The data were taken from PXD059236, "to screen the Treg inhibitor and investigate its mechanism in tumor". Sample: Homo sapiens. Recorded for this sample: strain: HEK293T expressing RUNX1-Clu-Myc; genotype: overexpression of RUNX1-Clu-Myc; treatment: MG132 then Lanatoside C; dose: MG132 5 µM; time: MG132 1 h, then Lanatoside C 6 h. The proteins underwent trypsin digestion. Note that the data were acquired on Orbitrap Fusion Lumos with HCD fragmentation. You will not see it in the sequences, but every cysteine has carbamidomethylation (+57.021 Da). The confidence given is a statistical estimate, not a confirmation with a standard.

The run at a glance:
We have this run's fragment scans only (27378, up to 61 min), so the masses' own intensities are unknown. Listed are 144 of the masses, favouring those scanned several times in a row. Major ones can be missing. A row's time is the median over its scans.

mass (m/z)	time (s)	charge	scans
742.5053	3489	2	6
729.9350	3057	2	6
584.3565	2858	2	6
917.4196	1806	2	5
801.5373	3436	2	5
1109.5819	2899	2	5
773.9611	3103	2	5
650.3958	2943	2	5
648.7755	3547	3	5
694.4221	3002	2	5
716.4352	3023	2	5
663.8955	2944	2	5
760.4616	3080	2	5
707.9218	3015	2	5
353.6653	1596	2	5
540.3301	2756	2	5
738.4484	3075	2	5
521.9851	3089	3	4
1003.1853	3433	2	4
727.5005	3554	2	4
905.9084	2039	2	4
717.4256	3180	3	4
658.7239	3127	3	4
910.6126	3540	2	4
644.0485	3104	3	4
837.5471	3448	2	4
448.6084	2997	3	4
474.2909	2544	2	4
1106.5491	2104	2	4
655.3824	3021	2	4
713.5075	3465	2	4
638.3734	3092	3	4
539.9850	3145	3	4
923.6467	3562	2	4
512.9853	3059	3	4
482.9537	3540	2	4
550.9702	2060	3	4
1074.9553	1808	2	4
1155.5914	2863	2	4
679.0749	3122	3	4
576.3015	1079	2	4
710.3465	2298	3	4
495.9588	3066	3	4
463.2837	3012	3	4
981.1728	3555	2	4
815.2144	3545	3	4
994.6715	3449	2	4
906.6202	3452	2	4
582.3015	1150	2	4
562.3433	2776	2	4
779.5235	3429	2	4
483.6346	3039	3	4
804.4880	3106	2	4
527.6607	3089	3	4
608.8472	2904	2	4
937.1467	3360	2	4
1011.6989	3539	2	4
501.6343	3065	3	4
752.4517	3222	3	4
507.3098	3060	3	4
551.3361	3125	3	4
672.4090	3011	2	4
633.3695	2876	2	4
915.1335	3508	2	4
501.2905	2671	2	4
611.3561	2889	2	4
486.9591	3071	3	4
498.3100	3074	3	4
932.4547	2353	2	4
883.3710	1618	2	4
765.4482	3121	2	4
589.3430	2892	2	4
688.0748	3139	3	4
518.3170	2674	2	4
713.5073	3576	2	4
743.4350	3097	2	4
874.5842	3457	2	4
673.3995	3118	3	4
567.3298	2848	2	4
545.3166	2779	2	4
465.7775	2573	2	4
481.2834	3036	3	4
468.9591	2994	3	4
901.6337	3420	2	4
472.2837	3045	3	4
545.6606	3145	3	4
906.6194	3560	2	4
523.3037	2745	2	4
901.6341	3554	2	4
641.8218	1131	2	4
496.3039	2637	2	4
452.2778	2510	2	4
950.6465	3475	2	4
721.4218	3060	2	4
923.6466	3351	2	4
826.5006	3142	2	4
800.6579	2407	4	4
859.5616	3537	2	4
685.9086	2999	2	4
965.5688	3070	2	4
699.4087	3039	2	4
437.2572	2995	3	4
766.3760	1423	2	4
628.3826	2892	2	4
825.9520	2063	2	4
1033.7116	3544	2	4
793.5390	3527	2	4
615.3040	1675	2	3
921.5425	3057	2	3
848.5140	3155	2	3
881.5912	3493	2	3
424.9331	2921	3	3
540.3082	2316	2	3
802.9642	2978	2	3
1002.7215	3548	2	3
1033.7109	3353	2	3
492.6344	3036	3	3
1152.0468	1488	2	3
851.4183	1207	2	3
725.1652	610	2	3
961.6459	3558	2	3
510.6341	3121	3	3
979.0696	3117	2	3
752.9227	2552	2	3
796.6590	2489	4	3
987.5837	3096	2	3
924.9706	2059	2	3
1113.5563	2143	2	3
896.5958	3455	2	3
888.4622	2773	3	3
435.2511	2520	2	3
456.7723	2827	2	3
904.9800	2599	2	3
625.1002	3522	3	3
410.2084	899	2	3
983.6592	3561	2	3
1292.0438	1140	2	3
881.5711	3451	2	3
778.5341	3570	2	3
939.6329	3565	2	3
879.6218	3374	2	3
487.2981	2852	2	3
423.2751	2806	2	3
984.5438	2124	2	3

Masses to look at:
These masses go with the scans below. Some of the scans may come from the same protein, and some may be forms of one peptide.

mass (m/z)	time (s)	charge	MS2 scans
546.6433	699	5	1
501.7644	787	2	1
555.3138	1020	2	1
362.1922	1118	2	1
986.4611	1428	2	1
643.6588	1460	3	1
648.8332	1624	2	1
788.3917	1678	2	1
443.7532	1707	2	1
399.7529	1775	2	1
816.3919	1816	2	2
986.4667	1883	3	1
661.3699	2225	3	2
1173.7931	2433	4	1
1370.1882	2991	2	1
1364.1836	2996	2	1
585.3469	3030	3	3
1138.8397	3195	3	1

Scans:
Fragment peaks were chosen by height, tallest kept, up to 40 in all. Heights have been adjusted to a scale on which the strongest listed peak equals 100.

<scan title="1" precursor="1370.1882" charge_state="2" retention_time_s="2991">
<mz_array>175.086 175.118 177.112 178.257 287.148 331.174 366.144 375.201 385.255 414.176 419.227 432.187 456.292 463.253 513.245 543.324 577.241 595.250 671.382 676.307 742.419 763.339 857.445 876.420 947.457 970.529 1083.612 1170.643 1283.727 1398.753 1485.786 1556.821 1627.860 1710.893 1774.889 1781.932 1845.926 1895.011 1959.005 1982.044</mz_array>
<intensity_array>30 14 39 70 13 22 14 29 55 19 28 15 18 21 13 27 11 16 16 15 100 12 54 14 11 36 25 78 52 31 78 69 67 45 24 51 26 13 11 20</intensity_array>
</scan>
Possible identities: {"VAGTW(ox)YSLAM(ox)AASDISLLDAQSAPLR": 0.70}
Source protein: Beta-lactoglobulin (LGB, P02754, Bos taurus), a common contaminant, if the peptide is right
Interpreted peaks: y1 = 175.118; internal W(ox)Y = 366.144; y3 = 385.255; internal AGTW(ox) = 432.187; y4 = 456.292; b5-H2O = 513.245; y5 = 543.324; y6 = 671.382; b6-H2O = 676.307; y7 = 742.419; b7-H2O = 763.339; y8 = 857.445; b8-H2O = 876.420; b9-H2O = 947.457; y9 = 970.529; y10 = 1083.612; y11 = 1170.643; y12 = 1283.727; y13 = 1398.753; y14 = 1485.786; y15 = 1556.821; y16 = 1627.860; y17-CH4SO = 1710.893; y17 = 1774.889; y18-CH4SO = 1781.932; y18 = 1845.926; y19-CH4SO = 1895.011; y19 = 1959.005; y20-CH4SO = 1982.044

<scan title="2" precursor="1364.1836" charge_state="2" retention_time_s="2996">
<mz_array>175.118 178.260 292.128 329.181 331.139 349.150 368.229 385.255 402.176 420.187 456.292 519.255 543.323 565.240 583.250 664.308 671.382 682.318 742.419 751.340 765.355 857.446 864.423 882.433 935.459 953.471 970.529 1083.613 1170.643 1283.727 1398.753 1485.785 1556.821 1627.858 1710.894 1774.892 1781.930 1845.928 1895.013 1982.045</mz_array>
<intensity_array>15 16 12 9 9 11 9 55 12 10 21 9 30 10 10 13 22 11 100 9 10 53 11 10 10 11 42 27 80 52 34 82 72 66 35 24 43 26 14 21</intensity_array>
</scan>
Possible identities: {"VAGTW(kyn)YSLAM(ox)AASDISLLDAQSAPLR": 0.90}
Source protein: Beta-lactoglobulin (LGB, P02754, Bos taurus), a common contaminant
Interpreted peaks: y1 = 175.118; internal TW(kyn) = 292.128; b4 = 329.181; internal GTW(kyn)-H2O = 331.139; internal GTW(kyn) = 349.150; y3-NH3 = 368.229; y3 = 385.255; internal AGTW(kyn) = 420.187; y4 = 456.292; b5 = 519.255; y5 = 543.323; b6-H2O = 664.308; y6 = 671.382; b6 = 682.318; y7 = 742.419; b7-H2O = 751.340; y8 = 857.446; b8-H2O = 864.423; b8 = 882.433; b9-H2O = 935.459; b9 = 953.471; y9 = 970.529; y10 = 1083.613; y11 = 1170.643; y12 = 1283.727; y13 = 1398.753; y14 = 1485.785; y15 = 1556.821; y16 = 1627.858; y17-CH4SO = 1710.894; y17 = 1774.892; y18-CH4SO = 1781.930; y18 = 1845.928; y19-CH4SO = 1895.013; y20-CH4SO = 1982.045

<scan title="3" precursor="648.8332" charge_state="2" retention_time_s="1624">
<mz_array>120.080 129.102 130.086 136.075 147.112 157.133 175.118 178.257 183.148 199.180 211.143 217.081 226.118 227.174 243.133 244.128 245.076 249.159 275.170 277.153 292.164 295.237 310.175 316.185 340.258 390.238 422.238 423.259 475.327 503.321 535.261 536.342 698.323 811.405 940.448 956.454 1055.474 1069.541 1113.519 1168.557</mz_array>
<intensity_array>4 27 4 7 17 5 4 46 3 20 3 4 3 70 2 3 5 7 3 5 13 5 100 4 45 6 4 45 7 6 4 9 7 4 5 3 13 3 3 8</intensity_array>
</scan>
Possible identities: {"KLDELYGTW(ox)R": 0.40}
Source protein: Large ribosomal subunit protein uL4 (RPL4, P36578), if the peptide is right
Interpreted peaks: Imm-Y = 136.075; y1 = 175.118; y4 = 535.261; y5 = 698.323; y6 = 811.405; y7 = 940.448; y8 = 1055.474; y9 = 1168.557

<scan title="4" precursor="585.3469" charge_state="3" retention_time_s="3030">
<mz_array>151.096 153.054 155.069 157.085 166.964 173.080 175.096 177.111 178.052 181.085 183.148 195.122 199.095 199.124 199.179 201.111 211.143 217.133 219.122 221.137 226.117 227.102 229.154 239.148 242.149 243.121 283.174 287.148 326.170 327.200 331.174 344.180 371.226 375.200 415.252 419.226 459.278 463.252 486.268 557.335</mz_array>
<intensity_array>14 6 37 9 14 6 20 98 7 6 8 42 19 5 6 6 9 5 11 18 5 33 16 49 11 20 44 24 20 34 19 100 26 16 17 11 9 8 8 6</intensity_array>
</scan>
Possible identities: no reliable match

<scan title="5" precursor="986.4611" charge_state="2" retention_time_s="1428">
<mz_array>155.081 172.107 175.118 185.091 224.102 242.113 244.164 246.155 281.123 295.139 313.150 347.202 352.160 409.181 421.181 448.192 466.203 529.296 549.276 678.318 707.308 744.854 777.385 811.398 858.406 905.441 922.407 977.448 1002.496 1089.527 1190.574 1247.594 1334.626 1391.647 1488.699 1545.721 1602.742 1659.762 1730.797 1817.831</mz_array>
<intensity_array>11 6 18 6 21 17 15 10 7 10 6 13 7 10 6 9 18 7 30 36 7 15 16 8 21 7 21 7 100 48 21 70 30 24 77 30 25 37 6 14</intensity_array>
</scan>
Possible identities: {"GPSAGGGPGSGTSPQVEW(ox)TAR": 0.90}
Source protein: Myosin-14 (MYH14, Q7Z406)
Interpreted peaks: b2 = 155.081; y1 = 175.118; internal PS = 185.091; b3-H2O = 224.102; b3 = 242.113; y2 = 246.155; b4-H2O = 295.139; b4 = 313.150; y3 = 347.202; b5-H2O = 352.160; b6-H2O = 409.181; b7-H2O = 466.203; y4 = 549.276; y5 = 678.318; b10-H2O = 707.308; y14++ = 744.854; y6 = 777.385; y7 = 905.441; parent-H2O++ = 977.448; y8 = 1002.496; y9 = 1089.527; y10 = 1190.574; y11 = 1247.594; y12 = 1334.626; y13 = 1391.647; y14 = 1488.699; y15 = 1545.721; y16 = 1602.742; y17 = 1659.762; y18 = 1730.797; y19 = 1817.831

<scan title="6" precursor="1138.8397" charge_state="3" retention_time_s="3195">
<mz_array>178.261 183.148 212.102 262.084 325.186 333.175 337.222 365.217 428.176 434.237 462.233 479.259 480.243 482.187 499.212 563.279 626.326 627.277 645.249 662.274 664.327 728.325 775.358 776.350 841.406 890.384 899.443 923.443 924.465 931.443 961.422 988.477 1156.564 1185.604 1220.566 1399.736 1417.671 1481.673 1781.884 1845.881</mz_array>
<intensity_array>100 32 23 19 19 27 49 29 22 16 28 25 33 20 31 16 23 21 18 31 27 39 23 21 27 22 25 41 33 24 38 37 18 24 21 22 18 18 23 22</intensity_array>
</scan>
Possible identities: {"NPTDEYLEGMMSEAPGPINFTMFLTM(ox)FGEK selected as M+1": 0.90}
Source protein: Myosin regulatory light polypeptide 9 (MYL9, P24844)
Interpreted peaks: b2 = 212.102; internal PIN = 325.186; y3 = 333.175; internal PGPI = 365.217; b4 = 428.176; y4-H2O = 462.233; internal PGPIN = 479.259; y4 = 480.243; y5-CH4SO = 563.279; internal PGPINF = 626.326; y5 = 627.277; y6-CH4SO = 664.327; y6 = 728.325; y7 = 841.406; y16++ = 923.443; y8 = 988.477; y10-CH4SO = 1156.564; y10 = 1220.566; y12-CH4SO = 1417.671; y12 = 1481.673; y16-CH4SO = 1781.884; y16 = 1845.881

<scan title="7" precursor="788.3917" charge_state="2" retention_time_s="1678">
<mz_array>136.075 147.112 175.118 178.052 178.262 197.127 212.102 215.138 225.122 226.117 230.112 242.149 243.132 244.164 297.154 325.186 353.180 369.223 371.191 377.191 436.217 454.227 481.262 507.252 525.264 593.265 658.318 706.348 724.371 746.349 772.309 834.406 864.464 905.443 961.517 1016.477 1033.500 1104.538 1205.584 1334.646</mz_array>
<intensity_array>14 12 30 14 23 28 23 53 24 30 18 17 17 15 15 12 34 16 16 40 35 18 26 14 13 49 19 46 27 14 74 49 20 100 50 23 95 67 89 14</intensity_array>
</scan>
Possible identities: {"ELQTAQAQLSEW(ox)R": 0.90}
Source protein: Myosin-14 (MYH14, Q7Z406)
Interpreted peaks: y1 = 175.118; internal QT-H2O = 212.102; a2 = 215.138; b2-H2O = 225.122; internal QT = 230.112; internal LQ = 242.149; b2 = 243.132; b3-H2O = 353.180; b3 = 371.191; y2 = 377.191; b4-H2O = 454.227; b5-H2O = 525.264; y4 = 593.265; y11-H2O++ = 658.318; y5 = 706.348; y6 = 834.406; y7 = 905.443; y8-NH3 = 1016.477; y8 = 1033.500; y9 = 1104.538; y10 = 1205.584

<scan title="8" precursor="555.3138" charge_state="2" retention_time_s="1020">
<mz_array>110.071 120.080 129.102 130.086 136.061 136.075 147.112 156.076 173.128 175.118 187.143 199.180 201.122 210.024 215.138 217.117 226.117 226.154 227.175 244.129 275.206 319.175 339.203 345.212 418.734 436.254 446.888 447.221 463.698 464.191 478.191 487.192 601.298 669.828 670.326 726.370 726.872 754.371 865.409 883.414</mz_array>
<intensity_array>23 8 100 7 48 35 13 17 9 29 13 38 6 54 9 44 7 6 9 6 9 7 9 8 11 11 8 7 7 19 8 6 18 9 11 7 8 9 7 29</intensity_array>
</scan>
Possible identities: no reliable match

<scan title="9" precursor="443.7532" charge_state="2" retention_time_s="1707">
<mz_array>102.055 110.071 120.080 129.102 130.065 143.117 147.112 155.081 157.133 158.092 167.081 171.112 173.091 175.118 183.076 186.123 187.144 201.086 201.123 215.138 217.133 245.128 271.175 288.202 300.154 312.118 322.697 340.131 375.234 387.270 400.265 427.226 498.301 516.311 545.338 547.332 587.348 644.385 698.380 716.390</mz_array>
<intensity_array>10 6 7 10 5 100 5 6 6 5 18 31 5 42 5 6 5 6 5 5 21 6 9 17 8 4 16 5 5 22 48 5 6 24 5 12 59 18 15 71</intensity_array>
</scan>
Possible identities: {"GLEAEVLR": 0.95}
Source protein: Myosin-14 (MYH14, Q7Z406)
Interpreted peaks: Imm-E = 102.055; a2 = 143.117; y1-NH3 = 158.092; b2 = 171.112; internal EA-CO = 173.091; y1 = 175.118; internal EA-H2O = 183.076; internal EA = 201.086; y2-NH3 = 271.175; y2 = 288.202; b3 = 300.154; y3 = 387.270; y4-H2O = 498.301; y4 = 516.311; y5 = 587.348; y6-H2O = 698.380; y6 = 716.390

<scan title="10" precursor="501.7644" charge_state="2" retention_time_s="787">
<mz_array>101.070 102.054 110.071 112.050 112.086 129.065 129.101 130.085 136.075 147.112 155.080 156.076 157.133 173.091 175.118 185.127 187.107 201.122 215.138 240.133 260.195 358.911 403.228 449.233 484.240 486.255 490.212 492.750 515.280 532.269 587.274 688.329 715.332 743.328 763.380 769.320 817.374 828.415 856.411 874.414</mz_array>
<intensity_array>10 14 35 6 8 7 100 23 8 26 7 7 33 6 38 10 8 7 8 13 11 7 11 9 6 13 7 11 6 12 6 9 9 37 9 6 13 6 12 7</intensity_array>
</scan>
Possible identities: {"KEEAEQLR": 0.70}
Source protein: Inner centromere protein (INCENP, Q9NQS7), if the peptide is right
Interpreted peaks: Imm-Q = 101.070; Imm-E = 102.054; Imm-R-NH3 = 112.086; y1 = 175.118; b2-H2O = 240.133; parent-H2O++ = 492.750; b5 = 587.274; b6 = 715.332; b7 = 828.415; y7-H2O = 856.411; y7 = 874.414

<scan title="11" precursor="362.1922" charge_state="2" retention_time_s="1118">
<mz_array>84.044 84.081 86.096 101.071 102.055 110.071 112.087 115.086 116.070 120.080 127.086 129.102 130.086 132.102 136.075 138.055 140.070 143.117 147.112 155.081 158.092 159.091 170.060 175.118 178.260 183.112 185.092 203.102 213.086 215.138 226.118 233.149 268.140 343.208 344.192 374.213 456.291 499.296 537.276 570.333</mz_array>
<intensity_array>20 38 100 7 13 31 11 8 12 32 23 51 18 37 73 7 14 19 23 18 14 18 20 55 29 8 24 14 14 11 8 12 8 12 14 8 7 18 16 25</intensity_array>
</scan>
Possible identities: no confident match

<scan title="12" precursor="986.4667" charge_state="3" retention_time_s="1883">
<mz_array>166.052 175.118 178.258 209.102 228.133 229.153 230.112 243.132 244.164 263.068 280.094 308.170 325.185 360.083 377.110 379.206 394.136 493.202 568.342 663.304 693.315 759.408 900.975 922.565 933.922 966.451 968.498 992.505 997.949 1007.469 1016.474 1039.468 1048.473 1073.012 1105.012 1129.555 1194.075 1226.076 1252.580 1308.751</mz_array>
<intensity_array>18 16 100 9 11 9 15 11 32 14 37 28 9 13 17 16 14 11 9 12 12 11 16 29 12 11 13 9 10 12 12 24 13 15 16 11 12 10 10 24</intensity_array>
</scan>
Possible identities: {"VAHAKEENLSMHQM(diox)LDQTLLELNNM(ox)": 0.25, "VAHAKEENLSM(diox)HQMLDQTLLELNNM(ox)": 0.15}
Source protein: Isoform 3 of Tropomyosin alpha-1 chain (TPM1, P09493-3) (or a close relative), if the peptide is right
Interpreted peaks, taking the likeliest candidate: y1 = 166.052; y2-NH3 = 263.068; y2 = 280.094; b3 = 308.170; y3-NH3 = 377.110; b4 = 379.206; y3 = 394.136; b16++ = 933.922; b9 = 992.505; b17++ = 997.949; b18-H2O++ = 1039.468; b18++ = 1048.473; b19++ = 1105.012; b21++ = 1226.076

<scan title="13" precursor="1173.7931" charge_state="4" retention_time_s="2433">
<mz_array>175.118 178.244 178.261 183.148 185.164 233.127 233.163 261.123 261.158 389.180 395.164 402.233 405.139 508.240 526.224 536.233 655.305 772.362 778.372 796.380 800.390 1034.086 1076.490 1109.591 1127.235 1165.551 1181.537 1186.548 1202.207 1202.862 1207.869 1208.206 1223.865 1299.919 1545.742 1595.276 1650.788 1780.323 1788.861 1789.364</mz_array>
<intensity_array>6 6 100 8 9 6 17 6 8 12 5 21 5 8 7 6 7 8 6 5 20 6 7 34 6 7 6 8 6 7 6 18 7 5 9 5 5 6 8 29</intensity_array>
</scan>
Possible identities: not identified

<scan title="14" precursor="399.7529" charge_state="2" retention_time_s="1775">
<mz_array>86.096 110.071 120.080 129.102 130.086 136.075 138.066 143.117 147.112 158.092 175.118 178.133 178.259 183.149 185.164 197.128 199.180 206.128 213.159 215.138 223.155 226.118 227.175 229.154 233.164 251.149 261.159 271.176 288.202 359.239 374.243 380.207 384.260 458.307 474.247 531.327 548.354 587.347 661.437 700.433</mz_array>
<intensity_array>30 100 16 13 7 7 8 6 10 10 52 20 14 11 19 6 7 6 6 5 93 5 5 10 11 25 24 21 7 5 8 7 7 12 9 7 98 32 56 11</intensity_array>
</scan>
Possible identities: no peptide assigned

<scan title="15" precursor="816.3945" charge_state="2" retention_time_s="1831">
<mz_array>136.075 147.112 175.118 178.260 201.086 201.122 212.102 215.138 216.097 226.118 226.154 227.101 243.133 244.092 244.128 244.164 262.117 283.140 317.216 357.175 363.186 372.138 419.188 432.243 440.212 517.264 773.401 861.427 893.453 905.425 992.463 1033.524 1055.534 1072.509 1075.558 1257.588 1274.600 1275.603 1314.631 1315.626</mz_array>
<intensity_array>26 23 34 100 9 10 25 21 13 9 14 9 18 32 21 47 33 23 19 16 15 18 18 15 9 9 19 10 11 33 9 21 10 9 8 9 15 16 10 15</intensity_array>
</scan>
Possible identities: unidentified

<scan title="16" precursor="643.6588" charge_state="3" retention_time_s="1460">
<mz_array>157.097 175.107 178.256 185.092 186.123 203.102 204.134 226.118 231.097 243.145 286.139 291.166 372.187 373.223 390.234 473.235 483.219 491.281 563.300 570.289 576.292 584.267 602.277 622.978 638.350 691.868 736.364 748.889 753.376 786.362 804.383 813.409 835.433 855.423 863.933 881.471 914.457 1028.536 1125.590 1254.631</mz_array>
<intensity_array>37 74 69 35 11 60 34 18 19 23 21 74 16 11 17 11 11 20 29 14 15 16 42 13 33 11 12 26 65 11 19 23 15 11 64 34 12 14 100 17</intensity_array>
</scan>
Possible identities: {"TLSAPQEERISAVESQPS": 0.60}
Source protein: Protein PRRC2C (PRRC2C, Q9Y520), if the peptide is right
Interpreted peaks: y2-H2O = 185.092; y2 = 203.102; b10++ = 563.300; b13++ = 691.868; y8-H2O = 786.362; b16-NH3++ = 855.423; b16++ = 863.933; y17++ = 914.457; b10 = 1125.590

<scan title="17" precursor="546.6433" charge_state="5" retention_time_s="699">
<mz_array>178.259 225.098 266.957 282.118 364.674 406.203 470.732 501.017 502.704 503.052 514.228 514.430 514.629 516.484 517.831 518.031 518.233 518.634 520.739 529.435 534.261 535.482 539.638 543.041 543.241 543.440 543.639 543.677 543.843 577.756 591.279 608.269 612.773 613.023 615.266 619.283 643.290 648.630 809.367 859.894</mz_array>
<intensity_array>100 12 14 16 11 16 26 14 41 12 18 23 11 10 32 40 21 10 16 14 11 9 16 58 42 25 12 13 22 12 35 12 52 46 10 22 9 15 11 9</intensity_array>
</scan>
Possible identities: {"SGHSGSHHSHTTSQGRSDASHGQSGSR": 0.90}
Source protein: Filaggrin (FLG, P20930), a common contaminant
Interpreted peaks: b3 = 282.118; y7++ = 364.674; y4 = 406.203; y25^5 = 517.831; y25^5 M+1 = 518.031; y25^5 M+2 = 518.233; y5 = 534.261; parent-H2O^5 = 543.041; parent-NH3^5 = 543.241; parent-NH3^5 M+1 = 543.440; parent-NH3^5 M+2 = 543.639; parent-NH3^5 M+3 = 543.843; y6 = 591.279; b18+++ = 615.266; y18+++ = 619.283; y16++ = 809.367; y17++ = 859.894

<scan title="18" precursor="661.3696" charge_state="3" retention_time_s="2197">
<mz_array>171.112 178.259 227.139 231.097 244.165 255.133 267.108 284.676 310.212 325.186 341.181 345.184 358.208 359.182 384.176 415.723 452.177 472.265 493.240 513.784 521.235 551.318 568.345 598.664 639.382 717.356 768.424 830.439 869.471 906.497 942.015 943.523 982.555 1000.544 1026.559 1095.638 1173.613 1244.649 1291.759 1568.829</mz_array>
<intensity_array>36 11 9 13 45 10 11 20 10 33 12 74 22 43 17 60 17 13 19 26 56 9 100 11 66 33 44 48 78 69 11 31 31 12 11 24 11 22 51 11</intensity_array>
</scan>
Possible identities: {"VAPE(me)EHPILLTEAPLNPK": 0.45, "VAPEE(me)HPILLTEAPLNPK": 0.45}
Source protein: POTE ankyrin domain family member E (POTEE, Q6S8J3) (or a close relative)
Interpreted peaks, taking the likeliest candidate: b2 = 171.112; y2-NH3 = 227.139; internal TE = 231.097; y2 = 244.165; internal EH = 267.108; y5++ = 284.676; internal PLN = 325.186; y3-NH3 = 341.181; y3 = 358.208; y5-NH3 = 551.318; y5 = 568.345; y6 = 639.382; internal PE(me)EHPI = 717.356; y7 = 768.424; y8 = 869.471; y16++ = 906.497; y17++ = 942.015; y9 = 982.555; b9 = 1000.544; y10 = 1095.638

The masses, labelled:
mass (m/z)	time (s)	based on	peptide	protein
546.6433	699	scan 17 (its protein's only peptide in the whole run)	SGHSGSHHSHTTSQGRSDASHGQSGSR	FLG, a contaminant (rests on one peptide)
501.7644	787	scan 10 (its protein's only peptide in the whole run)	KEEAEQLR (uncertain)	INCENP, if the peptide is right (rests on one peptide)
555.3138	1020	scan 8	unknown	-
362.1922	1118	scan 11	unknown	-
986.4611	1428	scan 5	GPSAGGGPGSGTSPQVEW(ox)TAR	MYH14
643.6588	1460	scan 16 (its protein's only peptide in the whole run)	TLSAPQEERISAVESQPS (uncertain)	PRRC2C, if the peptide is right (rests on one peptide)
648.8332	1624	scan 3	KLDELYGTW(ox)R (only a guess)	RPL4, if the peptide is right
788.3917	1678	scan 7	ELQTAQAQLSEW(ox)R	MYH14
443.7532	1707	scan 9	GLEAEVLR	MYH14
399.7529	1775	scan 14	unknown	-
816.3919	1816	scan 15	unknown	-
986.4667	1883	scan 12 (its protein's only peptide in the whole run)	VAHAKEENLSMHQM(diox)LDQTLLELNNM(ox) (only a guess)	TPM1 (or a close relative), if the peptide is right (rests on one peptide)
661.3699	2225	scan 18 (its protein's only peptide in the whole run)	VAPE(me)EHPILLTEAPLNPK (site uncertain)	POTEE (or a close relative) (rests on one peptide)
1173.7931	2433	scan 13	unknown	-
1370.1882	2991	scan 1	VAGTW(ox)YSLAM(ox)AASDISLLDAQSAPLR (uncertain)	LGB of Bos taurus, a contaminant, if the peptide is right
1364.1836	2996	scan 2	VAGTW(kyn)YSLAM(ox)AASDISLLDAQSAPLR	LGB of Bos taurus, a contaminant
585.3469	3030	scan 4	likely a PEG-type polymer or detergent, in a series with steps of C2H4O	-
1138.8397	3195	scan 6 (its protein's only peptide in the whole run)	NPTDEYLEGMMSEAPGPINFTMFLTM(ox)FGEK selected as M+1	MYL9 (rests on one peptide)

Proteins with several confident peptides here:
- Scans 5, 7 and 9: 3 peptides of Myosin-14 (MYH14, Q7Z406). These scans cover residues 33-53, 1382-1394 and 1701-1708 of its 1995 residues.